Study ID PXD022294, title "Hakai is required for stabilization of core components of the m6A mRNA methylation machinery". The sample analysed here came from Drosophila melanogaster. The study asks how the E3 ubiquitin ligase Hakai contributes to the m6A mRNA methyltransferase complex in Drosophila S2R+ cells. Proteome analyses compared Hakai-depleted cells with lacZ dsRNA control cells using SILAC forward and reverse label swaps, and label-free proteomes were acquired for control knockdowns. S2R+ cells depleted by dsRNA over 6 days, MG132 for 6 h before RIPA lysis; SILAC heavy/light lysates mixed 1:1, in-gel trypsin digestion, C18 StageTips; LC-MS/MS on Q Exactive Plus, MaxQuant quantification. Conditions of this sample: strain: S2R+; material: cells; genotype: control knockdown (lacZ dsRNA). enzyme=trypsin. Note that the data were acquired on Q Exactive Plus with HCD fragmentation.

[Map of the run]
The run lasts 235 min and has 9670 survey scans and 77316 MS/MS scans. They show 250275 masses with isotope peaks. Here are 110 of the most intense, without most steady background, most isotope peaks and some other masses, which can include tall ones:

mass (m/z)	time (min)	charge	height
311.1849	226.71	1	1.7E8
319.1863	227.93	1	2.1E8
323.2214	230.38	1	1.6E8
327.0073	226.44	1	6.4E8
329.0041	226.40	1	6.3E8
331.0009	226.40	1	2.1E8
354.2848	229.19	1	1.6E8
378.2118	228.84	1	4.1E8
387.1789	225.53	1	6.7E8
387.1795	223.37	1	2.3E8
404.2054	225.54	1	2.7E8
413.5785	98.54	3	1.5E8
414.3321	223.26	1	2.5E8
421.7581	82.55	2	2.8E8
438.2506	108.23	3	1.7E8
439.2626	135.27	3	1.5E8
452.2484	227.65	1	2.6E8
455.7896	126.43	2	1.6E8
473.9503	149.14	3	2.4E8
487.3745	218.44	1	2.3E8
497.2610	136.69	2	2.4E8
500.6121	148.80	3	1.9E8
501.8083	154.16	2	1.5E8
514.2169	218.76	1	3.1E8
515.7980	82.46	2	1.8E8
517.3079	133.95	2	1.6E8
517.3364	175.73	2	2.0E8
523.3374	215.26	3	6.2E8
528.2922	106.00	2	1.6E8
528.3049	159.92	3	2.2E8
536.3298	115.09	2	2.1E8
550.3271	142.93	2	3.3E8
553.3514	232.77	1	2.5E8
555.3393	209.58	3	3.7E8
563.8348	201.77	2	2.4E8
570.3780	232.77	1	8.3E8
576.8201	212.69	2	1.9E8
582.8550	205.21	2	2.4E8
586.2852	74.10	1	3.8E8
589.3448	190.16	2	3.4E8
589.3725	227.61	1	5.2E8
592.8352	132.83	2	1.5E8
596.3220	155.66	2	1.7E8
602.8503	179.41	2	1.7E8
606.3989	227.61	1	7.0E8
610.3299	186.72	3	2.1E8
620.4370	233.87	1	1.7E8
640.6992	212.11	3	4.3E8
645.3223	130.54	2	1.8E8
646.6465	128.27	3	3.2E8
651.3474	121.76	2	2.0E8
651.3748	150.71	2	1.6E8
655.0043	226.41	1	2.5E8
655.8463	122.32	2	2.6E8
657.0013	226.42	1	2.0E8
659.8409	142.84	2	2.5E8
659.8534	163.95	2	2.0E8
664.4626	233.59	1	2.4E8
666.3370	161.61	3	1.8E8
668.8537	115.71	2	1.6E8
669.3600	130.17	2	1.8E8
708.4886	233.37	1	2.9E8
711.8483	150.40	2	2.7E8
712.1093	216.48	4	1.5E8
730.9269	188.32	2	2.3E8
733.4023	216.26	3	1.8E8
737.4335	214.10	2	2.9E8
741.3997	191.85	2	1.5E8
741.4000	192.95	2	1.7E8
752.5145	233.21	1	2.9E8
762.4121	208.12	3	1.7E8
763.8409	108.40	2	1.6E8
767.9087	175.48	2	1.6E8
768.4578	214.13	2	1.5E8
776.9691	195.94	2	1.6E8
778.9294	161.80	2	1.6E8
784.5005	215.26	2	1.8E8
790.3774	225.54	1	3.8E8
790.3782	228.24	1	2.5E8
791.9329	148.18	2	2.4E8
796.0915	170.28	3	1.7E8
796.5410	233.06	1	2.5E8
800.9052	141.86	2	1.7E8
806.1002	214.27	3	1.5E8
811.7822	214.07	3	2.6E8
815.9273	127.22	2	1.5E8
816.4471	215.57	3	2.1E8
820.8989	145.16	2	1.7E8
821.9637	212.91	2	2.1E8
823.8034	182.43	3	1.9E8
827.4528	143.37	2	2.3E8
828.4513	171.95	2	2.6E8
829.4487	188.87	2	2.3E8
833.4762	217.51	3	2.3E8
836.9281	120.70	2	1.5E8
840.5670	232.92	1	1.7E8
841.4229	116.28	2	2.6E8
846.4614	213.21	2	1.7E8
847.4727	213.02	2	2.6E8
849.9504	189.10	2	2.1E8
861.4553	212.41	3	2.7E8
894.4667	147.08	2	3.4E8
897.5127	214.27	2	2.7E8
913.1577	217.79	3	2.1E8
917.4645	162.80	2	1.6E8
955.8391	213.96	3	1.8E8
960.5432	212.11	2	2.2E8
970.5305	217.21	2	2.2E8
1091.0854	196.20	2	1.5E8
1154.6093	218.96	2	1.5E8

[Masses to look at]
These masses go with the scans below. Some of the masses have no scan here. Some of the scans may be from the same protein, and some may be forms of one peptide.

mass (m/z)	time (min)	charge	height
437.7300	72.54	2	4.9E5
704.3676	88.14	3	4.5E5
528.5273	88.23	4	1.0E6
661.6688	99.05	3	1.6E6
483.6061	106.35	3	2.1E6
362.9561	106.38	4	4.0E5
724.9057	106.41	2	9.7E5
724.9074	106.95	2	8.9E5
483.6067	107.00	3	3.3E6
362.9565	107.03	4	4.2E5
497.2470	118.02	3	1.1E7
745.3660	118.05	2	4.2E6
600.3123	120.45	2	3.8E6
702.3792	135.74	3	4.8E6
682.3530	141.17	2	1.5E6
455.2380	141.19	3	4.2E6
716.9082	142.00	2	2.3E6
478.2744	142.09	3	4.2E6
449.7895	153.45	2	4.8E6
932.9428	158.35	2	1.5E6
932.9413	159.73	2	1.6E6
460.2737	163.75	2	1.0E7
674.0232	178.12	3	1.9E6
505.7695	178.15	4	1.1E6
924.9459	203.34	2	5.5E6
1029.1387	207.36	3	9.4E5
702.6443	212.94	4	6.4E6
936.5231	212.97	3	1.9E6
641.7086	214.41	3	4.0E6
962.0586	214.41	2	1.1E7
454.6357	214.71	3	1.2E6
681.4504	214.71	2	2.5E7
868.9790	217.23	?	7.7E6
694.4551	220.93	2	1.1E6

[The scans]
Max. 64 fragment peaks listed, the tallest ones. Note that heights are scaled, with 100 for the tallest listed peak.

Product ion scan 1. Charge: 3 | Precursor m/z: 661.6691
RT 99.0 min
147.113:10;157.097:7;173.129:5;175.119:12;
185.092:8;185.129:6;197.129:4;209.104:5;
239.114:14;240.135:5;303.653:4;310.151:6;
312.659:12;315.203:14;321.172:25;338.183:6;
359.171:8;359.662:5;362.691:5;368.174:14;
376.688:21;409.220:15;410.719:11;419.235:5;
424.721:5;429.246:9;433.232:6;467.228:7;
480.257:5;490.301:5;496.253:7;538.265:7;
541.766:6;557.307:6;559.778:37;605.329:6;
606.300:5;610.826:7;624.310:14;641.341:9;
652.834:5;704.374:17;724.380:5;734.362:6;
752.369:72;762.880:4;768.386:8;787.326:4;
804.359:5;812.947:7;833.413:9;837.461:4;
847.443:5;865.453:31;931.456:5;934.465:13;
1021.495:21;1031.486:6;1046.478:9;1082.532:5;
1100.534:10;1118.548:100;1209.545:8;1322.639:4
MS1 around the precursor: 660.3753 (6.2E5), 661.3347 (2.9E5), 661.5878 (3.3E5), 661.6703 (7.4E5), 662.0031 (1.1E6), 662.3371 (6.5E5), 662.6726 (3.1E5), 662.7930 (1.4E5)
Annotation: y1 +K = 147.11, y3 +PA = 315.20, y4 +N = 429.25, y5 +Q = 557.31, y6 +F = 704.37, y7 +E = 833.41, y8 +T = 934.47, y9 +S = 1021.50, y10 +P = 1118.55, y10^2 = 559.78, b3 +SLH = 338.18, b4 +A = 409.22, b5 +S = 496.25, b6 +Q = 624.31, b6^2 = 312.66, b7 +Q = 752.37, b7^2 = 376.69, b8 +L = 865.45, b8^2 = 433.23, y10-18 = 1100.53, b6-18 = 606.30, b6-18^2 = 303.65, b7-18 = 734.36, b7-17^2 = 368.17, b8-18 = 847.44, b8-17^2 = 424.72, a2 = 173.13, a8 = 837.46, internal-PS-28 = 157.10, internal-PS = 185.09, internal-HA = 209.10
Sequences that fit: {"SLHASQQLPSTEFQNPAK": 0.99}
Source protein: Nucleolar pre-ribosomal-associated protein 1 (Dmel\CG12499, Q9VD07)
Probably mixed in: THAVANQKPSSVVLYDYYDTNKK [z=4] - b2 = 239.11, b3 = 310.15, b5 = 480.26, y4 = 490.30, y5 = 605.33, y6 = 768.39, y7 = 931.46, y8 = 1046.48, y9 = 1209.55

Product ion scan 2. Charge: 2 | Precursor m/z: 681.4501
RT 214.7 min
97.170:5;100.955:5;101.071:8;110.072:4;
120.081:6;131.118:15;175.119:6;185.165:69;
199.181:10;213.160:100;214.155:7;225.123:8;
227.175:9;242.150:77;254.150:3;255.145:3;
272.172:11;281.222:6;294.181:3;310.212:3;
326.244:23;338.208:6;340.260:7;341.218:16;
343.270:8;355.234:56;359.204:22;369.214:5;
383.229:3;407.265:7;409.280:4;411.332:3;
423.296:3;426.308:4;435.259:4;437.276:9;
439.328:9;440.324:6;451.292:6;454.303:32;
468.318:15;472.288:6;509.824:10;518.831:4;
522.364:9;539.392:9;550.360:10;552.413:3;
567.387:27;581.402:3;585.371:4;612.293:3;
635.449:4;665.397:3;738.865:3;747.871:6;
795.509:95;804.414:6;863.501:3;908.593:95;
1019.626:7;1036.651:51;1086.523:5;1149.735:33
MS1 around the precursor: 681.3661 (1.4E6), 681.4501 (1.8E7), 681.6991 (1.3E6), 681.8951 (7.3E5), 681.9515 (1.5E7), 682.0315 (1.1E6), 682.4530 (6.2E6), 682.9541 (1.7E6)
Annotation: y1 +R = 175.12, y2 +P = 272.17, y3 +S = 359.20, y4 +L = 472.29, y5 +L = 585.37, y7 +LP = 795.51, y8 +L = 908.59, y9 +Q = 1036.65, y9^2 = 518.83, y10 +L = 1149.74, b2 +LV = 213.16, b3 +L = 326.24, b4 +Q = 454.30, b5 +L = 567.39, y2-17 = 255.15, y6-17 = 665.40, y9-17 = 1019.63, y9-18^2 = 509.82, b4-17 = 437.28, b5-17 = 550.36, a2 = 185.17, a4 = 426.31, a5 = 539.39, internal-LL-28 = 199.18, internal-LQ-28 = 214.16, internal-LL = 227.18, internal-LQ = 242.15, internal-VLQ = 341.22, internal-LQL = 355.23, internal-LQLL = 468.32, imm. Q = 101.07
Sequences that fit: {"LVLQLLPLLSPR": 0.99}
Source protein: Nucleolar pre-ribosomal-associated protein 1 (Dmel\CG12499, Q9VD07)

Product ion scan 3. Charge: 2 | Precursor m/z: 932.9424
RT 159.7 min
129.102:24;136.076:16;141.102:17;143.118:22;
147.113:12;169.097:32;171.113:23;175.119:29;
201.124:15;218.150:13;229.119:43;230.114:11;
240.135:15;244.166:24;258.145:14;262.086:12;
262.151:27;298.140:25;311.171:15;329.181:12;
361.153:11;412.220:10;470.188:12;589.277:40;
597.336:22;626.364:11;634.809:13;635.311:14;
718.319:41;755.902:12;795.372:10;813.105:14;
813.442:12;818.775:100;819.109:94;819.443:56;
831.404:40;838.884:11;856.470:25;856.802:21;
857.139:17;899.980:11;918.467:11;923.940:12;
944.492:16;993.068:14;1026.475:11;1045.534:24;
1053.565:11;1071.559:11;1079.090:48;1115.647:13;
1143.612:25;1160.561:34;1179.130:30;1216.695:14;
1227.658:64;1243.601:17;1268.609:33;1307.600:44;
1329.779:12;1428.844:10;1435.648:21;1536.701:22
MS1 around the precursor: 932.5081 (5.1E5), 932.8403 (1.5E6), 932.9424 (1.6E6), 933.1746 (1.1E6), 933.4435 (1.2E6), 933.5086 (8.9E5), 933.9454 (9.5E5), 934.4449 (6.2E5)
Annotation: y1 +R = 175.12, y2 +S = 262.15, y4 +C[Nethylmaleimide]V = 589.28, y5 +E = 718.32, y6 +L = 831.40, y7 +L = 944.49, y8 +T = 1045.53, y9 +D = 1160.56, y10 +M[Oxidation] = 1307.60, y11 +Q = 1435.65, y12 +T = 1536.70, b2 +AV = 171.11, b3 +S = 258.15, b4 +A = 329.18, y10-64 = 1243.60, y13-18^2 = 795.37, y14-18^2 = 838.88, b3-18 = 240.14, b4-18 = 311.17, b5-18 = 412.22, a2 = 143.12, prec-18^2 = 923.94
Sequences that fit: {"AVSATQM[Oxidation]DTLLEC[Nethylmaleimide]VSR": 0.99}
Source protein: Nucleolar pre-ribosomal-associated protein 1 (Dmel\CG12499, Q9VD07)

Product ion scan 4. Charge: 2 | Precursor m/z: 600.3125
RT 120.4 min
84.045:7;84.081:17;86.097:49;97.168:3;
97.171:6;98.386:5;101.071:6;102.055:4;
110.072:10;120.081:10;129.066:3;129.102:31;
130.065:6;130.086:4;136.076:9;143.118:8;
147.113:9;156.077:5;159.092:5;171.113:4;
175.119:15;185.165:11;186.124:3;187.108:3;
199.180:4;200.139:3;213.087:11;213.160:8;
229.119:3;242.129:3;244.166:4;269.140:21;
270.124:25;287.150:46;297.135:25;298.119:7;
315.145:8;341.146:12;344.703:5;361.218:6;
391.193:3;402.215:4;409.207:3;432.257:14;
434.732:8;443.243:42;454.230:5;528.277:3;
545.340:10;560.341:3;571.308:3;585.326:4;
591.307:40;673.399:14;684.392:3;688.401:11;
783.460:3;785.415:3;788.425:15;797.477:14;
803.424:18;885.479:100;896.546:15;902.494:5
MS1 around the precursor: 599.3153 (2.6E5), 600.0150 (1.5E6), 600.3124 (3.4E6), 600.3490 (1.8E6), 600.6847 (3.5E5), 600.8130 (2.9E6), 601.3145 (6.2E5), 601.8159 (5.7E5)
Annotation: y1 +R = 175.12, y3 +SV = 361.22, y4 +A = 432.26, y5 +L = 545.34, y6 +Q = 673.40, y7 +D = 788.43, y8 +P = 885.48, y8^2 = 443.24, b2 +QW = 315.15, y8-17^2 = 434.73, b2-18 = 297.14, b2-17 = 298.12, a1 = 101.07, a2 = 287.15, prec-18^2 = 591.31, internal-SV = 187.11, internal-PD = 213.09, internal-PDQ = 341.15, internal-PDQL = 454.23, imm. Q-17 = 84.05, imm. L/I = 86.10, imm. W = 159.09
Sequences that fit: {"QWPDQLASVR": 0.99}
Source protein: Nucleolar pre-ribosomal-associated protein 1 (Dmel\CG12499, Q9VD07)

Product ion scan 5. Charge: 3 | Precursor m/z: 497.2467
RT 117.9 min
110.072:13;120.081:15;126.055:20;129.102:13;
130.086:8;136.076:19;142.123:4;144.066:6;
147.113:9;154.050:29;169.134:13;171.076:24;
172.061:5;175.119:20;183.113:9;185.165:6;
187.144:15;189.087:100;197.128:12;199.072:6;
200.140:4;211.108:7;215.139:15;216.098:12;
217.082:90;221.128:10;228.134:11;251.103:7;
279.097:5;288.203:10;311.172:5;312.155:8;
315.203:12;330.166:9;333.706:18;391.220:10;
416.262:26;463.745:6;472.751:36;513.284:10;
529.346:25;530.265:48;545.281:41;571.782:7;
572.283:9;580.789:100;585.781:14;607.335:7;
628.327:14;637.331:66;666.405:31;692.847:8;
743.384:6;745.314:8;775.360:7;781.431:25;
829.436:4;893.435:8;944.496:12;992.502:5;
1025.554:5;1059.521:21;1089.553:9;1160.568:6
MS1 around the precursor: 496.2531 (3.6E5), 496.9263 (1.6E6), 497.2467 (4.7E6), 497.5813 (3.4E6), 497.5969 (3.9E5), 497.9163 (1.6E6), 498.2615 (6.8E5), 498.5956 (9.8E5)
Annotation: y1 +R = 175.12, y2 +L = 288.20, y3 +Q = 416.26, y4 +I = 529.35, y5 +H = 666.41, y5^2 = 333.71, y6 +D = 781.43, y6^2 = 391.22, y7 +Y = 944.50, y7^2 = 472.75, y8 +D = 1059.52, y8^2 = 530.27, y9 +T = 1160.57, y9^2 = 580.79, y10^2 +L = 637.33, b2 +SE = 217.08, b3 +L = 330.17, y7-18^2 = 463.75, y9-18^2 = 571.78, y10-18^2 = 628.33, y11-18^2 = 692.85, b2-18 = 199.07, b3-18 = 312.16, a2 = 189.09, internal-LT-28 = 187.14, internal-LT-18 = 197.13, internal-LT = 215.14, internal-DY-28 = 251.10, internal-DY = 279.10, imm. H = 110.07, imm. Y = 136.08, y9-18^2 isotope = 572.28
Sequences that fit: {"SELTDYDHIQLR": 0.99}
Source protein: Nucleolar pre-ribosomal-associated protein 1 (Dmel\CG12499, Q9VD07)
Probably mixed in: LNTAPVFM[Oxidation]HFPAK [z=3] - y1 = 147.11, b2 = 228.13, y3 = 315.20, y7 = 893.44, y8 = 992.50, y9 = 1089.55

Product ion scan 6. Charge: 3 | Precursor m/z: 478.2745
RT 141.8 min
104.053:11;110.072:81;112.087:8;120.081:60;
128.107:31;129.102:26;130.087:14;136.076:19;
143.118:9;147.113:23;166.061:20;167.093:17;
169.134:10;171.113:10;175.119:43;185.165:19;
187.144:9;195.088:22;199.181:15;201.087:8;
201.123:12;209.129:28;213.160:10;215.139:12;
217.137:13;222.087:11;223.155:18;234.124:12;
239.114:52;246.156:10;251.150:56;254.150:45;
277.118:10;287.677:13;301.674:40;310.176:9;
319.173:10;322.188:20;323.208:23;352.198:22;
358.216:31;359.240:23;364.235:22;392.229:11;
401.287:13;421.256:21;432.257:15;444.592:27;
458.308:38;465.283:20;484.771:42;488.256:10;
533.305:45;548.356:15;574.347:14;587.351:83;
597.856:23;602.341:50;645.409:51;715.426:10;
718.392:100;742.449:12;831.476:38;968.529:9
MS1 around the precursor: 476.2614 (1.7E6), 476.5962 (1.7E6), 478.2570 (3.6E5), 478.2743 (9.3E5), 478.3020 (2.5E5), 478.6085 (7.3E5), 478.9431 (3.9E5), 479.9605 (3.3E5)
Annotation: y1 +R = 175.12, y2 +A = 246.16, y3 +L = 359.24, y4 +V = 458.31, y5 +E = 587.35, y6 +M = 718.39, y7 +L = 831.48, y8 +H = 968.53, y8^2 = 484.77, y10^2 +IL = 597.86, y11^3 +H = 444.59, b2 +TH = 239.11, b3 +I = 352.20, b4 +L = 465.28, b5 +H = 602.34, b5^2 = 301.67, b6 +L = 715.43, b6^2 = 358.22, b8^2 +ME = 488.26, a5 = 574.35, internal-VL-28 = 185.17, internal-VL = 213.16, internal-HI-28 = 223.16, internal-HI = 251.15, internal-HIL = 364.24, imm. M = 104.05, imm. H = 110.07, imm. R-17 = 112.09
Sequences that fit: {"THILHLMEVLAR": 0.99}
Source protein: Nucleolar pre-ribosomal-associated protein 1 (Dmel\CG12499, Q9VD07)

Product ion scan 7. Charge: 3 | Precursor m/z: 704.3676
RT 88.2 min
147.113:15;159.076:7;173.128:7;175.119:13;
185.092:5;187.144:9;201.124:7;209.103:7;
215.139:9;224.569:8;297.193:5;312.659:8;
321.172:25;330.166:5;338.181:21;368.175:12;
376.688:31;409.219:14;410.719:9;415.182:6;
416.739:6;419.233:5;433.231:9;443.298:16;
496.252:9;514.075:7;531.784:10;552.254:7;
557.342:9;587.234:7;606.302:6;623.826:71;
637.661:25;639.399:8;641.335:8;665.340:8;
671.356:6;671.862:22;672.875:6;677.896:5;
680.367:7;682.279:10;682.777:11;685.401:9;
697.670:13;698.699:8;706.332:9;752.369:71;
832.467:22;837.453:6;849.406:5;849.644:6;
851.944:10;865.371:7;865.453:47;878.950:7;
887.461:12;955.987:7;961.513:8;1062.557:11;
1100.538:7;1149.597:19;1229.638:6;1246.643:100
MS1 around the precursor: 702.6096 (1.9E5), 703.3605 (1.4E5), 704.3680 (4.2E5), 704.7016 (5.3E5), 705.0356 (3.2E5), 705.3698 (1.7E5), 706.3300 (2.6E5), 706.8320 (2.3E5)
Relative to scan 1, the neutral mass is about 128.10 Da heavier. Shared peaks include scan 1's b4, b5, b6^2, b7, b7^2, b8, b8^2 and y1. Moved by the same mass: scan 1's y3 to 443.30 (y4 here), y4 to 557.34 (y5 here), y5 to 685.40 (y6 here), y6 to 832.47 (y7 here), y7 to 961.51 (y8 here).
Annotation: y1 +K = 147.11, y4 +PAK = 443.30, y5 +N = 557.34, y6 +Q = 685.40, y7 +F = 832.47, y7^2 = 416.74, y8 +E = 961.51, y9 +T = 1062.56, y9^2 = 531.78, y10 +S = 1149.60, y11 +P = 1246.64, y11^2 = 623.83, y12^2 +L = 680.37, y15^2 +SQQ = 851.94, y16^2 +A = 887.46, y17^2 +H = 955.99, y17^3 = 637.66, b2 +SL = 201.12, b3 +H = 338.18, b4 +A = 409.22, b5 +S = 496.25, b6^2 +Q = 312.66, b7 +Q = 752.37, b7^2 = 376.69, b8 +L = 865.45, b8^2 = 433.23, y12-18^2 = 671.36, y16-17^2 = 878.95, b6-18 = 606.30, b7-17^2 = 368.18, a2 = 173.13, a8 = 837.45, prec-17^3 = 698.70, internal-AS = 159.08, internal-PS = 185.09, internal-HA = 209.10, internal-PAK = 297.19, internal-PSTE = 415.18
Sequences that fit: {"SLHASQQLPSTEFQNPAKK": 0.99}
Source protein: Nucleolar pre-ribosomal-associated protein 1 (Dmel\CG12499, Q9VD07)

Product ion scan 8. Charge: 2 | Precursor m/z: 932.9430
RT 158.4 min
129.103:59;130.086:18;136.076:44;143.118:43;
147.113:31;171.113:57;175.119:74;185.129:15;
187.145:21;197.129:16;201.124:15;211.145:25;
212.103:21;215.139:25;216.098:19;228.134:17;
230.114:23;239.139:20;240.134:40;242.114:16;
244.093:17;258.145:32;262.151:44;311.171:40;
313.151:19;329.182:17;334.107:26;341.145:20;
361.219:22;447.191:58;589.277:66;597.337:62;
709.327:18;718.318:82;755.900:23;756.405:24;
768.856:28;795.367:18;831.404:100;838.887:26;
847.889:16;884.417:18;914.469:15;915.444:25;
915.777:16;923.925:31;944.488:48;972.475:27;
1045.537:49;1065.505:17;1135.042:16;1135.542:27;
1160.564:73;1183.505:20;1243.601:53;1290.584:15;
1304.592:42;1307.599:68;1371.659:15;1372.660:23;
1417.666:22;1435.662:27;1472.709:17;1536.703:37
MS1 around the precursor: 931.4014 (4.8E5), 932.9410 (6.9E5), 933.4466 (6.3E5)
Same precursor as scan 3. Recurring here: that scan's y5, y6, y7, y8, y9, y10, y11 and y12.
Annotation: y1 +R = 175.12, y2 +S = 262.15, y3 +V = 361.22, y4 +C[Nethylmaleimide] = 589.28, y5 +E = 718.32, y6 +L = 831.40, y7 +L = 944.49, y8 +T = 1045.54, y9 +D = 1160.56, y10 +M[Oxidation] = 1307.60, y11 +Q = 1435.66, y12 +T = 1536.70, y12^2 = 768.86, y14^2 +SA = 847.89, b2 +AV = 171.11, b3 +S = 258.15, b4 +A = 329.18, y10-64 = 1243.60, y11-64 = 1371.66, y11-18^2 = 709.33, y12-64 = 1472.71, y13-18^2 = 795.37, y14-18^2 = 838.89, b3-18 = 240.13, b4-18 = 311.17, a2 = 143.12, internal-TL-28 = 187.15, internal-TL-18 = 197.13, internal-TQ-18 = 212.10, internal-TL = 215.14, internal-TQ = 230.11, y11-64 isotope = 1372.66
Sequences that fit: {"AVSATQM[Oxidation]DTLLEC[Nethylmaleimide]VSR": 0.99}
Source protein: Nucleolar pre-ribosomal-associated protein 1 (Dmel\CG12499, Q9VD07)

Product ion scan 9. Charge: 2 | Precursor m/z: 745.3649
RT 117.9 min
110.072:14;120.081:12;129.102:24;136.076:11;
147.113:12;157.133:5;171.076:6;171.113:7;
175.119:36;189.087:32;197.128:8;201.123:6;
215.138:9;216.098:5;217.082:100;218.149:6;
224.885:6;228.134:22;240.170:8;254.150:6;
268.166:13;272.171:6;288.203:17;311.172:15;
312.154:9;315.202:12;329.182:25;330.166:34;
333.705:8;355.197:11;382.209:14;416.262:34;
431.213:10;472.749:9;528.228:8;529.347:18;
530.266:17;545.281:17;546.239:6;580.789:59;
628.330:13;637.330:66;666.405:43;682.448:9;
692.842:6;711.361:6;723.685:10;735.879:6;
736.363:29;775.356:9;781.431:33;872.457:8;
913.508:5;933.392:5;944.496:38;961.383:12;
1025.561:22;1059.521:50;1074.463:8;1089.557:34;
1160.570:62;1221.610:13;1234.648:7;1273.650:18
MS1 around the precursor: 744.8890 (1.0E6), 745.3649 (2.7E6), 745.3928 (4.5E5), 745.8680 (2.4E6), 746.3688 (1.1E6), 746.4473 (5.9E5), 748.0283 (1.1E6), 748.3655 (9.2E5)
The same neutral mass as scan 5, in a different charge state and at about the same time. The peaks in common include that scan's y6, y7, y7^2, y8, y8^2, y9, y9^2 and y10^2.
Annotation: y1 +R = 175.12, y2 +L = 288.20, y3 +Q = 416.26, y4 +I = 529.35, y5 +H = 666.41, y6 +D = 781.43, y7 +Y = 944.50, y7^2 = 472.75, y8 +D = 1059.52, y8^2 = 530.27, y9 +T = 1160.57, y9^2 = 580.79, y10 +L = 1273.65, y10^2 = 637.33, b2 +SE = 217.08, b3 +L = 330.17, b4 +T = 431.21, b5 +D = 546.24, b8 +YDH = 961.38, y10-18^2 = 628.33, y11-18^2 = 692.84, b3-18 = 312.15, b5-18 = 528.23, a2 = 189.09, a8 = 933.39, prec-18^2 = 736.36, internal-LT-18 = 197.13, internal-LT = 215.14, imm. H = 110.07, imm. Y = 136.08
Sequences that fit: {"SELTDYDHIQLR": 0.99}
Source protein: Nucleolar pre-ribosomal-associated protein 1 (Dmel\CG12499, Q9VD07)

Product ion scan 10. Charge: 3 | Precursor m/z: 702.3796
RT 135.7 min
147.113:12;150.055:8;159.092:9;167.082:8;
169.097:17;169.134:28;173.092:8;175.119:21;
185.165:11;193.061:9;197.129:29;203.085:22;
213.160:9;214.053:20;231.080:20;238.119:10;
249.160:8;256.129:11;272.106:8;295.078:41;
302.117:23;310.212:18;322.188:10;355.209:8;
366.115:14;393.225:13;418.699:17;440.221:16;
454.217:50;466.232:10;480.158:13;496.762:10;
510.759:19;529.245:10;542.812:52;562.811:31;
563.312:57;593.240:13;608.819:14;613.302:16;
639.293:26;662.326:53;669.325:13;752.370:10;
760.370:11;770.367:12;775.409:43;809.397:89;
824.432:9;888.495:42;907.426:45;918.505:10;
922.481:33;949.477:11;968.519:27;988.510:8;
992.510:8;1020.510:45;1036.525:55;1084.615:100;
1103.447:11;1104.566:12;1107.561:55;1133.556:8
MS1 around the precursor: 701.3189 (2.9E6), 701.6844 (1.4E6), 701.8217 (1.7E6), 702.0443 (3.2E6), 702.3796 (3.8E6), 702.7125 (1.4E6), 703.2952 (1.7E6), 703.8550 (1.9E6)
Annotation: y1 +K = 147.11, y3 +HA = 355.21, y6 +GSY = 662.33, y7 +L = 775.41, y8 +I = 888.50, y10 +PV = 1084.62, y10^2 = 542.81, y18^2 = 968.52, b2 +AP = 169.10, b3 +S = 256.13, b8 = 770.37, b9 +H = 907.43, b9^2 = 454.22, b10 +I = 1020.51, b10^2 = 510.76, b12^2 +PV = 608.82, y15-17^2 = 824.43, b3-18 = 238.12, a10 = 992.51, internal-IPV = 310.21
Sequences that fit: {"APSALQSDHIPVILGSYHAK as its M+1 isotope": 0.98}
Source protein: Nucleolar pre-ribosomal-associated protein 1 (Dmel\CG12499, Q9VD07)

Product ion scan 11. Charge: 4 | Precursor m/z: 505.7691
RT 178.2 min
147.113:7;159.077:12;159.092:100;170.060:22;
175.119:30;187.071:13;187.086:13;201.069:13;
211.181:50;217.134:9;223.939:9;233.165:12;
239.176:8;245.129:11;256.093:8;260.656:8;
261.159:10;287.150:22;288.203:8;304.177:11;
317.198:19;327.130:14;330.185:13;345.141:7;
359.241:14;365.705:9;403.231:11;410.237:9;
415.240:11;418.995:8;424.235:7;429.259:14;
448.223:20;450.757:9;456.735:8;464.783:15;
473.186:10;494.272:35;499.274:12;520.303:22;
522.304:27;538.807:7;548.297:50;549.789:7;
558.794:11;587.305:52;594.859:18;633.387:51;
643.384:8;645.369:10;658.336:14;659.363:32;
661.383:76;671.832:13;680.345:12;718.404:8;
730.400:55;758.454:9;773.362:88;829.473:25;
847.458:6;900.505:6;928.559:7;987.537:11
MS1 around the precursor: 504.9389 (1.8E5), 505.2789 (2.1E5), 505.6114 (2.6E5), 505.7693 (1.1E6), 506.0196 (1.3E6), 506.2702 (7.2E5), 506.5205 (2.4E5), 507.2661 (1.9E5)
Annotation: y1 +R = 175.12, y2 +L = 288.20, y3 +A = 359.24, y4 +Y = 522.30, y5 +H = 659.36, y5^2 = 330.19, y6 +A = 730.40, y6^2 = 365.71, y7 +V = 829.47, y7^2 = 415.24, y8 +A = 900.51, y8^2 = 450.76, y9 +S = 987.54, y9^2 = 494.27, y10^2 +E = 558.79, y11^2 +G = 587.31, y12^2 +W = 680.35, b2 +FR = 304.18, b4 +PF = 548.30, b5 +I = 661.38, b6 +W = 847.46, b6^2 = 424.24, y10-18^2 = 549.79, y12-17^2 = 671.83, b2-17 = 287.15, a4 = 520.30, a5 = 633.39, internal-SA = 159.08, internal-GE = 187.07, internal-PF-28 = 217.13, internal-FI-28 = 233.17, internal-PF = 245.13, internal-FI = 261.16, internal-GESA = 345.14, imm. W = 159.09
Sequences that fit: {"FRPFIWGESAVAHYALR": 0.99}
Source protein: Nucleolar pre-ribosomal-associated protein 1 (Dmel\CG12499, Q9VD07)

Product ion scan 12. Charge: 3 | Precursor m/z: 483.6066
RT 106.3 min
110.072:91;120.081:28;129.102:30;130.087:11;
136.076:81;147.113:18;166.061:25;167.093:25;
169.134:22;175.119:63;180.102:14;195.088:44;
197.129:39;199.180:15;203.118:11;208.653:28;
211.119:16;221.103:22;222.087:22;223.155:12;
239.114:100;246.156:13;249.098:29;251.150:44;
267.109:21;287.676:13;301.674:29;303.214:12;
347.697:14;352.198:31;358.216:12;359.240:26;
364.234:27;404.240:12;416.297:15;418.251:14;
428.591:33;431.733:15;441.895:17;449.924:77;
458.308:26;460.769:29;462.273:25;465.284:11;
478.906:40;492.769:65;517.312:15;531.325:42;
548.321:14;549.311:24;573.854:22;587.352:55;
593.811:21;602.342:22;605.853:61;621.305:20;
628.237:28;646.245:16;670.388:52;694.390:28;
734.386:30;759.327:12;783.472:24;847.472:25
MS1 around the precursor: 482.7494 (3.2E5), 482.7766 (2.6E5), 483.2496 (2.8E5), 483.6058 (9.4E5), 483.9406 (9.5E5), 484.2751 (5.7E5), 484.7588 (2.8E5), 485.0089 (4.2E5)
Compared with scan 6, the neutral mass is about 16.00 Da heavier. Recurring here: that scan's b5, b5^2, b6^2, y1, y2, y3, y4 and y5. Moved by the same mass, divided by the ion's charge: that scan's y6 to 734.39, y7 to 847.47, y8^2 to 492.77, y10^2 to 605.85, y11^3 to 449.92.
Annotation: y1 +R = 175.12, y2 +A = 246.16, y3 +L = 359.24, y4 +V = 458.31, y5 +E = 587.35, y6 +M[Oxidation] = 734.39, y7 +L = 847.47, y8^2 +H = 492.77, y9^2 +L = 549.31, y10^2 +I = 605.85, y10^3 = 404.24, y11^3 +H = 449.92, b2 +TH = 239.11, b3 +I = 352.20, b4 +L = 465.28, b5 +H = 602.34, b5^2 = 301.67, b6^2 +L = 358.22, b7^2 +M[Oxidation] = 431.73, y6-64 = 670.39, y7-64 = 783.47, y8-64^2 = 460.77, y9-64^2 = 517.31, y10-64^2 = 573.85, b2-18 = 221.10, a2 = 211.12, prec-64^3 = 462.27, internal-HIL = 364.23, imm. H = 110.07
Sequences that fit: {"THILHLM[Oxidation]EVLAR": 0.99}
Source protein: Nucleolar pre-ribosomal-associated protein 1 (Dmel\CG12499, Q9VD07)

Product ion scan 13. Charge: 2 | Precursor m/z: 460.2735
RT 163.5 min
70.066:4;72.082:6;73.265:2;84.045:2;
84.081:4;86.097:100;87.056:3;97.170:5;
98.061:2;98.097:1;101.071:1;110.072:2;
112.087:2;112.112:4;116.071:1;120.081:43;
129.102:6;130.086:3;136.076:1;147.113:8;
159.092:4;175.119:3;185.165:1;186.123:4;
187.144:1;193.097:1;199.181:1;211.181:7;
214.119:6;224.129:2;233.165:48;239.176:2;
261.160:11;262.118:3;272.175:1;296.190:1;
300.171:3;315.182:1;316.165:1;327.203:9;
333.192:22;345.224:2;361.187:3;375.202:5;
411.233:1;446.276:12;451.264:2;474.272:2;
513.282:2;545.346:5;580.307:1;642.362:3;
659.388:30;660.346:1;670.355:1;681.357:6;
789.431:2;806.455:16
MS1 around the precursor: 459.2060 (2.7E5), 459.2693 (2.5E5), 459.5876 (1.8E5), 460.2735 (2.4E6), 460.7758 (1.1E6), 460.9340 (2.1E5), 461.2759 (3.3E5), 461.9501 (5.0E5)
Annotation: y1 +K = 147.11, y2 +W = 333.19, y3 +L = 446.28, y4 +V = 545.35, y5 +N = 659.39, y6 +F = 806.46, b2 +LF = 261.16, b3 +N = 375.20, b4 +V = 474.27, y1-18 = 129.10, y1-17 = 130.09, y2-18 = 315.18, y2-17 = 316.17, y5-17 = 642.36, y6-17 = 789.43, a2 = 233.17, prec-18^2 = 451.26, internal-NV-28 = 186.12, internal-NV = 214.12, internal-FN = 262.12, internal-LW-28 = 272.18, internal-LW = 300.17, internal-NVL = 327.20, internal-FNV = 361.19, internal-NVLW = 513.28, imm. V = 72.08, imm. K-17 = 84.08, imm. L/I = 86.10, imm. N = 87.06, imm. F = 120.08, imm. W = 159.09
Sequences that fit: {"LFNVLWK": 0.99}
Source protein: Nucleolar pre-ribosomal-associated protein 1 (Dmel\CG12499, Q9VD07)

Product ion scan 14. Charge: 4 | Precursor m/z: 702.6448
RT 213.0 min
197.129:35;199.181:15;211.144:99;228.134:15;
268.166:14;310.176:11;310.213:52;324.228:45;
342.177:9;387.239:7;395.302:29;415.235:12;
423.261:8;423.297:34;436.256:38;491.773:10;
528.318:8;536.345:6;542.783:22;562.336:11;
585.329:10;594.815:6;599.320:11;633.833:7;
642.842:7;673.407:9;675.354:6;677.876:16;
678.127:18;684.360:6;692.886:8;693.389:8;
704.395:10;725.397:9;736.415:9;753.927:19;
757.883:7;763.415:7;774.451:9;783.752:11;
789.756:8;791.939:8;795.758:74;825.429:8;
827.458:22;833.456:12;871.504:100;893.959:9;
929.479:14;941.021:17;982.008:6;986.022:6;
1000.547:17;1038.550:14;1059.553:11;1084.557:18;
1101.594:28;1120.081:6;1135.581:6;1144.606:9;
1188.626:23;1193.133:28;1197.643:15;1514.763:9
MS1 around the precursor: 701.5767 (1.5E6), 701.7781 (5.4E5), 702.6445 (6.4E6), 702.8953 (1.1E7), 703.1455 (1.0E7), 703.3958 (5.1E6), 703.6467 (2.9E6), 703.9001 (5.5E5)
Annotation: y2 +YK = 310.18, y3 +L = 423.26, y4 +L = 536.35, y5 +H = 673.41, y6 +T = 774.45, y7 +P = 871.50, y7^2 = 436.26, y8 +E = 1000.55, y9 +T = 1101.59, y10 +S = 1188.63, y10^2 = 594.82, y14^2 = 825.43, y15^2 +H = 893.96, y16^2 +A = 929.48, y17^2 +I = 986.02, y18^2 +F = 1059.55, y20^2 +GL = 1144.61, y20^3 = 763.42, y24^4 = 677.88, b2 +VP = 197.13, b3 +L = 310.21, b4 +I = 423.30, b14^2 = 753.93, y8-18^2 = 491.77, y9-17 = 1084.56, y9-17^2 = 542.78, y11-17^2 = 642.84, a4 = 395.30, internal-PL = 211.14, internal-NL = 228.13, internal-IPG = 268.17, internal-PLI = 324.23, internal-PGLF = 415.24, internal-PGLFI = 528.32, internal-PTHLL = 562.34, internal-PTHLLY = 725.40, y24^4 isotope = 678.13
Sequences that fit: {"VPLIPGLFIAHSFNLSTEPTHLLYK": 0.99}
Source protein: Nucleolar pre-ribosomal-associated protein 1 (Dmel\CG12499, Q9VD07)

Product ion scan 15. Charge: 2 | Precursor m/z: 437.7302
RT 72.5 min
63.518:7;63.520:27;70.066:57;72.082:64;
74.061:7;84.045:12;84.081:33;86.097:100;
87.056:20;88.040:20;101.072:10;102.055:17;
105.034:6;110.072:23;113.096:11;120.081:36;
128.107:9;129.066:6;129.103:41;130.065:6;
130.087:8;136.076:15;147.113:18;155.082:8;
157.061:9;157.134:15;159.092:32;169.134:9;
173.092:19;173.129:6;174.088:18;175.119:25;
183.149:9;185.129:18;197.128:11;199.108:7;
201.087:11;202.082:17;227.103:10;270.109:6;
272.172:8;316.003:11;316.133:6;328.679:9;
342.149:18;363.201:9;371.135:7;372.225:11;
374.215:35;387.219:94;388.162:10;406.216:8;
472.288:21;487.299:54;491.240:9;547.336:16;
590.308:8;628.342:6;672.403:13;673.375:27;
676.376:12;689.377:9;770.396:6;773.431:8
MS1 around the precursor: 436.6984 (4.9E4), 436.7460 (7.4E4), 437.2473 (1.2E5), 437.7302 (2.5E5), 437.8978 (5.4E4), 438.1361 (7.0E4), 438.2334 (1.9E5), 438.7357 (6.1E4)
Annotation: y1 +R = 175.12, y3 +AQ = 374.22, y4 +L = 487.30, y5 +W = 673.38, b2 +NS = 202.08, b3 +W = 388.16, y5-17^2 = 328.68, b3-17 = 371.14, a1 = 87.06, a2 = 174.09, imm. Q-17 = 84.05, imm. L/I = 86.10, imm. Q = 101.07, imm. W = 159.09
Sequences that fit: {"NSWLAQR": 0.95}
Source protein: Nucleolar pre-ribosomal-associated protein 1 (Dmel\CG12499, Q9VD07)

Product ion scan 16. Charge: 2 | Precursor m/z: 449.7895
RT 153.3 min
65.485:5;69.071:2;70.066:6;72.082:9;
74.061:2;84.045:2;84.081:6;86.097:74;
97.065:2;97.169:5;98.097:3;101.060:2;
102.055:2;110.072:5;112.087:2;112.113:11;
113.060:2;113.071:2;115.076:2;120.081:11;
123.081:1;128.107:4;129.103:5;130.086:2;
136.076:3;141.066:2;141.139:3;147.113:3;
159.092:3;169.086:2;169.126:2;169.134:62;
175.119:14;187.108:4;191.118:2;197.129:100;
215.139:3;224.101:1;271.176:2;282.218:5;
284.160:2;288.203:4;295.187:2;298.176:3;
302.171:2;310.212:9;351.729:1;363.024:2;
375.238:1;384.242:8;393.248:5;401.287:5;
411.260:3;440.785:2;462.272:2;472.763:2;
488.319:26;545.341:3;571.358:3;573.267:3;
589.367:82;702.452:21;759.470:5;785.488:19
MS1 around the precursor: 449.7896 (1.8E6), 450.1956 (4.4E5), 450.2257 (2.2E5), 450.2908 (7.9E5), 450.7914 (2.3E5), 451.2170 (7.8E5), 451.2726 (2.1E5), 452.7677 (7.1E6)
Annotation: no assignments
Sequences that fit: unidentified

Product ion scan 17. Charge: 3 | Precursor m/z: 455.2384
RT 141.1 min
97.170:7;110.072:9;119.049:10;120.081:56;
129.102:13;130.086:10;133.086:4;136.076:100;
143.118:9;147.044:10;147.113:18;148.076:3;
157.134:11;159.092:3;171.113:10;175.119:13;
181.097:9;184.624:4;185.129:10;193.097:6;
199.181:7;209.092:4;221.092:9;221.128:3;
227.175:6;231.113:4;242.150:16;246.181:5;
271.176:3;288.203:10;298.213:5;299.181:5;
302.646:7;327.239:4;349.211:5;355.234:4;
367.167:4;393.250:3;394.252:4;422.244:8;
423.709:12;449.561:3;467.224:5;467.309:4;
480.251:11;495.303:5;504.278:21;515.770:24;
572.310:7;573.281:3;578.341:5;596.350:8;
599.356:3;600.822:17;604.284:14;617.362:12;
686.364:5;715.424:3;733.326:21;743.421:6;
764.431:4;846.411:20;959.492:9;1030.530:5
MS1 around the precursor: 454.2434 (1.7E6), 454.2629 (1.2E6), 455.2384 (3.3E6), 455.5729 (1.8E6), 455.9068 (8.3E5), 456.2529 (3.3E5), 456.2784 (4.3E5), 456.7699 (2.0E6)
Annotation: y1 +R = 175.12, y3 +YE = 467.22, y4 +H = 604.28, y4^2 = 302.65, y5 +E = 733.33, y5^2 = 367.17, y6 +L = 846.41, y6^2 = 423.71, y7 +L = 959.49, y7^2 = 480.25, y8 +A = 1030.53, y8^2 = 515.77, y9^2 +L = 572.31, y10^2 +G = 600.82, b2 +YG = 221.09, a2 = 193.10, prec-17^3 = 449.56, internal-GL-28 = 143.12, internal-LA-28 = 157.13, internal-GL = 171.11, internal-LA = 185.13, internal-LL-28 = 199.18, internal-LL = 227.18, internal-GLA = 242.15, internal-LAL = 298.21, internal-GLAL = 355.23, imm. H = 110.07, imm. Y = 136.08
Sequences that fit: {"YGLALLEHYER": 0.99}
Source protein: Nucleolar pre-ribosomal-associated protein 1 (Dmel\CG12499, Q9VD07)

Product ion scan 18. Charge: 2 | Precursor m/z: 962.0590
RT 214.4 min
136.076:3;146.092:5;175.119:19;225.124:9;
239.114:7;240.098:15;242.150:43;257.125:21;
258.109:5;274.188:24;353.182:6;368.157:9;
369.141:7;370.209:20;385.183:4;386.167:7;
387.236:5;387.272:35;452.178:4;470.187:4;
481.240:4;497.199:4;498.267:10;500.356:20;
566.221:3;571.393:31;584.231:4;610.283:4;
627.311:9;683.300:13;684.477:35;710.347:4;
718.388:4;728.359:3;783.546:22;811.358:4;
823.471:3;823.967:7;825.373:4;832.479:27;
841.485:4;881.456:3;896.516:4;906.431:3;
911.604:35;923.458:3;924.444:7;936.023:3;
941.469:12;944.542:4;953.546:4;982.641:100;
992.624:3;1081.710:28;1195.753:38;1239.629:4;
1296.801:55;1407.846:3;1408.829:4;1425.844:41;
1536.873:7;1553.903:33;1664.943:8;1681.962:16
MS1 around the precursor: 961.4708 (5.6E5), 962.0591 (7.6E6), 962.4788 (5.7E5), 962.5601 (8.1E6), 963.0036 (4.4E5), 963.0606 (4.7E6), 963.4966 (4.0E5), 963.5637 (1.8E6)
Annotation: y1 +R = 175.12, y2 +V = 274.19, y3 +I = 387.27, y4 +L = 500.36, y5 +A = 571.39, y6 +L = 684.48, y7 +V = 783.55, y8 +Q = 911.60, y9 +A = 982.64, y10 +V = 1081.71, y11 +N = 1195.75, y12 +T = 1296.80, y13 +E = 1425.84, y14 +Q = 1553.90, y15 +Q = 1681.96, y15^2 = 841.49, b2 +LQ = 242.15, b3 +Q = 370.21, b4 +Q = 498.27, b5 +E = 627.31, b6 +T = 728.36, b8 +NV = 941.47, b11 +AQV = 1239.63, y13-17 = 1408.83, y14-17 = 1536.87, y15-17 = 1664.94, y15-18^2 = 832.48, y16-18^2 = 896.52, b2-17 = 225.12, b3-17 = 353.18, b4-17 = 481.24, b5-17 = 610.28, b6-18 = 710.35, b7-17 = 825.37, b8-18 = 923.46, b8-17 = 924.44, prec-17^2 = 953.55, internal-QE-18 = 240.10, internal-QQ = 257.13, internal-QE = 258.11, internal-QQE-18 = 368.16, internal-QQQ = 385.18, internal-QQE = 386.17
Sequences that fit: {"LQQQETNVAQVLALIVR": 0.99}
Source protein: Nucleolar pre-ribosomal-associated protein 1 (Dmel\CG12499, Q9VD07)

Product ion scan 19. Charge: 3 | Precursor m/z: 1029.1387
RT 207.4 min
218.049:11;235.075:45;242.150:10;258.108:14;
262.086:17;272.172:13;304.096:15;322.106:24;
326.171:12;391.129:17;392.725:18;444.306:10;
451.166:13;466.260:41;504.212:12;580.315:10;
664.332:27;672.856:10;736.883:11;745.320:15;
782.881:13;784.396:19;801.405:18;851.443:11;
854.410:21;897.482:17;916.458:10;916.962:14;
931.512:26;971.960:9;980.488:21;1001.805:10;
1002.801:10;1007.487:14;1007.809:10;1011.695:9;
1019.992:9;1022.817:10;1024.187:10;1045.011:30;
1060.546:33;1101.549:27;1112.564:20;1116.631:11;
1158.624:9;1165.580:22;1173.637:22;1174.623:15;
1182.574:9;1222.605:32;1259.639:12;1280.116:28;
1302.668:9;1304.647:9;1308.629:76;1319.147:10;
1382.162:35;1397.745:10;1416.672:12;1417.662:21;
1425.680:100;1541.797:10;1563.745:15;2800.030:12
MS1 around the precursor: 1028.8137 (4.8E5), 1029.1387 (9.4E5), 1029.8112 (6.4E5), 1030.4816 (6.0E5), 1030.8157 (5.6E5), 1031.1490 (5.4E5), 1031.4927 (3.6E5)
Annotation: y3 +LRR = 444.31, y6^2 +PQD = 392.73, y7 +F = 931.51, y7^2 = 466.26, y9^2 +LD = 580.32, y11^2 +GQ = 672.86, y12^2 +Q = 736.88, y13^2 +E = 801.41, y15^2 +MV = 916.46, y16^2 +Q = 980.49, y17^2 +E = 1045.01, y18^2 +L = 1101.55, y19^2 +Q = 1165.58, y20^2 +N = 1222.61, y21^2 +D = 1280.12, y22^2 +G = 1308.63, y23^2 +F = 1382.16, y24^2 +S = 1425.68, b2 +SM[Oxidation] = 235.08, b3 +S = 322.11, y24-18^2 = 1416.67, b3-64 = 258.11, b3-18 = 304.10, b4-18 = 451.17, internal-QL = 242.15, y15^2 isotope = 916.96
Sequences that fit: {"SM[Oxidation]SFGDNQLEQMVEQGQLDFPQDLRR as its M+1 isotope": 0.90}
Source protein: Nucleolar pre-ribosomal-associated protein 1 (Dmel\CG12499, Q9VD07)

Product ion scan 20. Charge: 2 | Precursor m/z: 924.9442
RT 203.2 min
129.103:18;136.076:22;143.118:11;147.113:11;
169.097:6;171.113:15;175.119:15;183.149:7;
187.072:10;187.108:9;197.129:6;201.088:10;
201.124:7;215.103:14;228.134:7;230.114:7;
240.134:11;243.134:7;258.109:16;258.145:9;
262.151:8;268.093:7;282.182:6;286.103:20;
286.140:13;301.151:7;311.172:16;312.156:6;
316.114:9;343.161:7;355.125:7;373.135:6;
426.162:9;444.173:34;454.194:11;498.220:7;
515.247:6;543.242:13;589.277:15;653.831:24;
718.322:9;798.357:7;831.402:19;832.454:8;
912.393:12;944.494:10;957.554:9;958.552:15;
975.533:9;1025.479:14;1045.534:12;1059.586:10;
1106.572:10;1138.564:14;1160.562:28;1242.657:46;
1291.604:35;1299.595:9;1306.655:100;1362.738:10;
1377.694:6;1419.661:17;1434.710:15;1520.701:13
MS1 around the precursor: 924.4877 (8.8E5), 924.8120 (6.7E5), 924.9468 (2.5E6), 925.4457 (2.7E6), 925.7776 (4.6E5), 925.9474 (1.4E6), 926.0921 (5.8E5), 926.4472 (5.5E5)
Compared with scan 3, this peptide measures about 16.00 Da lighter. Recurring here: scan 3's y1, y2, y4, y5, y6, y7, y8 and y9. Moved by the same mass: that scan's y10 to 1291.60, y11 to 1419.66, y12 to 1520.70.
Annotation: y1 +R = 175.12, y2 +S = 262.15, y4 +C[Nethylmaleimide]V = 589.28, y5 +E = 718.32, y6 +L = 831.40, y7 +L = 944.49, y8 +T = 1045.53, y9 +D = 1160.56, y10 +M = 1291.60, y11 +Q = 1419.66, y12 +T = 1520.70, b2 +AV = 171.11, b3 +S = 258.15, b3-18 = 240.13, b4-18 = 311.17, a2 = 143.12, internal-ATQ = 301.15
Sequences that fit: {"AVSATQMDTLLEC[Nethylmaleimide]VSR": 0.99}
Source protein: Nucleolar pre-ribosomal-associated protein 1 (Dmel\CG12499, Q9VD07)

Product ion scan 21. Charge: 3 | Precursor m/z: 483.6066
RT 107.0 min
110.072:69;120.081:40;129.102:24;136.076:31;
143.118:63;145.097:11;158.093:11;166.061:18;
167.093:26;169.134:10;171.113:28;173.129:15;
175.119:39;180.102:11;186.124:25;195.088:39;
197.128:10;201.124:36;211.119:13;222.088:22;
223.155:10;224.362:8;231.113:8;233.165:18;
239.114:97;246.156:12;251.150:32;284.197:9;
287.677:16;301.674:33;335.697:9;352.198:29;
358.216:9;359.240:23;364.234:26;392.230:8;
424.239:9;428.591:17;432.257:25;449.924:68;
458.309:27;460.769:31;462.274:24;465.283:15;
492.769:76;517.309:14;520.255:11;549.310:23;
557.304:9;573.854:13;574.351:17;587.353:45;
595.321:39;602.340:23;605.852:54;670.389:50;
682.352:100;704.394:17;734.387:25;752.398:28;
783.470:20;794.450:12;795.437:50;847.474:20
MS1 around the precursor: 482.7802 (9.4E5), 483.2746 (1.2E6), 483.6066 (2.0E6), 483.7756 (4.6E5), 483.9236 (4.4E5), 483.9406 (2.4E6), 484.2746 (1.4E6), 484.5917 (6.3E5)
The same precursor as scan 12. Shared peaks include scan 12's y4, y5, y6, y7, y8^2, y9^2, y10^2 and y11^3.
Annotation: y1 +R = 175.12, y2 +A = 246.16, y3 +L = 359.24, y4 +V = 458.31, y5 +E = 587.35, y6 +M[Oxidation] = 734.39, y7 +L = 847.47, y7^2 = 424.24, y8^2 +H = 492.77, y9^2 +L = 549.31, y10^2 +I = 605.85, y11^3 +H = 449.92, b2 +TH = 239.11, b3 +I = 352.20, b4 +L = 465.28, b5 +H = 602.34, b5^2 = 301.67, b6^2 +L = 358.22, y1-17 = 158.09, y6-64 = 670.39, y7-64 = 783.47, y8-64^2 = 460.77, y9-64^2 = 517.31, y10-64^2 = 573.85, a2 = 211.12, prec-64^3 = 462.27, internal-VLA = 284.20, internal-HIL = 364.23, imm. H = 110.07, y10-64^2 isotope = 574.35
Sequences that fit: {"THILHLM[Oxidation]EVLAR": 0.99}
Source protein: Nucleolar pre-ribosomal-associated protein 1 (Dmel\CG12499, Q9VD07)

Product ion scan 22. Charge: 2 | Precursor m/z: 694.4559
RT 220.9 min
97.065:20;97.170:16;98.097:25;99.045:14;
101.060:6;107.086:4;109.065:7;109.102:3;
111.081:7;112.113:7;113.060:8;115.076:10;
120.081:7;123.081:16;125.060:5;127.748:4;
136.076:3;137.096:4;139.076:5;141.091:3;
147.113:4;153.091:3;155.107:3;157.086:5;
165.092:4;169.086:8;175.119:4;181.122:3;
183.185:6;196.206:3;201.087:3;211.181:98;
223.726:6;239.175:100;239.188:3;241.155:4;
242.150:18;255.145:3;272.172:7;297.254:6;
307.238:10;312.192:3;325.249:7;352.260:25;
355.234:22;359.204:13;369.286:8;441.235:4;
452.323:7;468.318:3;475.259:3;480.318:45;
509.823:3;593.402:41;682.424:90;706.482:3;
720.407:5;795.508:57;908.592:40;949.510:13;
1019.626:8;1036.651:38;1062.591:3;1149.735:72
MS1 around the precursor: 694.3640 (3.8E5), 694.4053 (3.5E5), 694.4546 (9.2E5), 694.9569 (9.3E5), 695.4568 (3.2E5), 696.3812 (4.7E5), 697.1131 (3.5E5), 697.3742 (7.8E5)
Relative to scan 2, the neutral mass is about 26.01 Da heavier. The peaks in common include that scan's y1, y2, y3, y7, y8, y9 and y10. Moved by the same mass: that scan's b2 to 239.18, b3 to 352.26, b4 to 480.32, b5 to 593.40.
Annotation: y1 +R = 175.12, y2 +P = 272.17, y3 +S = 359.20, y6 +PLL = 682.42, y7 +L = 795.51, y8 +L = 908.59, y9 +Q = 1036.65, y10 +L = 1149.74, b2 +[Delta:H(2)C(2)]-LV = 239.18, b3 +L = 352.26, b4 +Q = 480.32, b5 +L = 593.40, b6 +L = 706.48, y2-17 = 255.15, y9-17 = 1019.63, y9-18^2 = 509.82, a1 = 112.11, a2 = 211.18, a4 = 452.32, internal-LQ = 242.15, internal-LQL = 355.23, internal-LQLL = 468.32
Sequences that fit: {"[Delta:H(2)C(2)]-LVLQLLPLLSPR": 0.90}
Source protein: Nucleolar pre-ribosomal-associated protein 1 (Dmel\CG12499, Q9VD07)

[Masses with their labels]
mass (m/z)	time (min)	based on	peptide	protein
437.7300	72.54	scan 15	NSWLAQR	Nucleolar pre-ribosomal-associated protein 1 (Q9VD07)
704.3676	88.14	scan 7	SLHASQQLPSTEFQNPAKK	Nucleolar pre-ribosomal-associated protein 1 (Q9VD07)
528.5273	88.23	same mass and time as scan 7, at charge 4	SLHASQQLPSTEFQNPAKK	Nucleolar pre-ribosomal-associated protein 1 (Q9VD07)
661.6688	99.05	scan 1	SLHASQQLPSTEFQNPAK	Nucleolar pre-ribosomal-associated protein 1 (Q9VD07)
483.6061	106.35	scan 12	THILHLM[Oxidation]EVLAR	Nucleolar pre-ribosomal-associated protein 1 (Q9VD07)
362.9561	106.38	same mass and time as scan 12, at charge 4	THILHLM[Oxidation]EVLAR	Nucleolar pre-ribosomal-associated protein 1 (Q9VD07)
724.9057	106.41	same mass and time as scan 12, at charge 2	THILHLM[Oxidation]EVLAR	Nucleolar pre-ribosomal-associated protein 1 (Q9VD07)
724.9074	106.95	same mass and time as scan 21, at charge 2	THILHLM[Oxidation]EVLAR	Nucleolar pre-ribosomal-associated protein 1 (Q9VD07)
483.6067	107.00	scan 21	THILHLM[Oxidation]EVLAR	Nucleolar pre-ribosomal-associated protein 1 (Q9VD07)
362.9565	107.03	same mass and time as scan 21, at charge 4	THILHLM[Oxidation]EVLAR	Nucleolar pre-ribosomal-associated protein 1 (Q9VD07)
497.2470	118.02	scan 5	SELTDYDHIQLR	Nucleolar pre-ribosomal-associated protein 1 (Q9VD07)
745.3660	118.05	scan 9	SELTDYDHIQLR	Nucleolar pre-ribosomal-associated protein 1 (Q9VD07)
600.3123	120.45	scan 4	QWPDQLASVR	Nucleolar pre-ribosomal-associated protein 1 (Q9VD07)
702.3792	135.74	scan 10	APSALQSDHIPVILGSYHAK as its M+1 isotope	Nucleolar pre-ribosomal-associated protein 1 (Q9VD07)
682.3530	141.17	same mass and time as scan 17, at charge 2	YGLALLEHYER	Nucleolar pre-ribosomal-associated protein 1 (Q9VD07)
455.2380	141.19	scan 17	YGLALLEHYER	Nucleolar pre-ribosomal-associated protein 1 (Q9VD07)
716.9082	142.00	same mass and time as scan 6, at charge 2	THILHLMEVLAR	Nucleolar pre-ribosomal-associated protein 1 (Q9VD07)
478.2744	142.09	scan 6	THILHLMEVLAR	Nucleolar pre-ribosomal-associated protein 1 (Q9VD07)
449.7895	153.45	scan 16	unlabelled	-
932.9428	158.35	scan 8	AVSATQM[Oxidation]DTLLEC[Nethylmaleimide]VSR	Nucleolar pre-ribosomal-associated protein 1 (Q9VD07)
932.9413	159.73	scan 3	AVSATQM[Oxidation]DTLLEC[Nethylmaleimide]VSR	Nucleolar pre-ribosomal-associated protein 1 (Q9VD07)
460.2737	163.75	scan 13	LFNVLWK	Nucleolar pre-ribosomal-associated protein 1 (Q9VD07)
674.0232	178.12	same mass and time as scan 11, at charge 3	FRPFIWGESAVAHYALR	Nucleolar pre-ribosomal-associated protein 1 (Q9VD07)
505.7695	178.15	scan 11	FRPFIWGESAVAHYALR	Nucleolar pre-ribosomal-associated protein 1 (Q9VD07)
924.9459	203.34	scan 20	AVSATQMDTLLEC[Nethylmaleimide]VSR	Nucleolar pre-ribosomal-associated protein 1 (Q9VD07)
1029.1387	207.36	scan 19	SM[Oxidation]SFGDNQLEQMVEQGQLDFPQDLRR as its M+1 isotope	Nucleolar pre-ribosomal-associated protein 1 (Q9VD07)
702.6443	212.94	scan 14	VPLIPGLFIAHSFNLSTEPTHLLYK	Nucleolar pre-ribosomal-associated protein 1 (Q9VD07)
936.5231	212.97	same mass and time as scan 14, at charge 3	VPLIPGLFIAHSFNLSTEPTHLLYK	Nucleolar pre-ribosomal-associated protein 1 (Q9VD07)
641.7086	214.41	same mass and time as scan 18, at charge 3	LQQQETNVAQVLALIVR	Nucleolar pre-ribosomal-associated protein 1 (Q9VD07)
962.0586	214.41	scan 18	LQQQETNVAQVLALIVR	Nucleolar pre-ribosomal-associated protein 1 (Q9VD07)
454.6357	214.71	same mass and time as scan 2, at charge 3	LVLQLLPLLSPR	Nucleolar pre-ribosomal-associated protein 1 (Q9VD07)
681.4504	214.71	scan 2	LVLQLLPLLSPR	Nucleolar pre-ribosomal-associated protein 1 (Q9VD07)
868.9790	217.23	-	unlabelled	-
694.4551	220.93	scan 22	[Delta:H(2)C(2)]-LVLQLLPLLSPR	Nucleolar pre-ribosomal-associated protein 1 (Q9VD07)

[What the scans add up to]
- Scans 1, 2, 3, 4, 5, 6, 7, 8, 9, 10, 11, 12, 13, 14, 15, 17, 18, 19, 20, 21 and 22: 15 peptides of Nucleolar pre-ribosomal-associated protein 1 (Dmel\CG12499, Q9VD07). These scans cover residues 1481-1492, 1494-1513, 1520-1530, 1538-1554, 1564-1580, 1595-1639, 1738-1744, 1753-1777, 1919-1930, 1934-1945, 1954-1960 and 1970-1995 of its 2059 residues.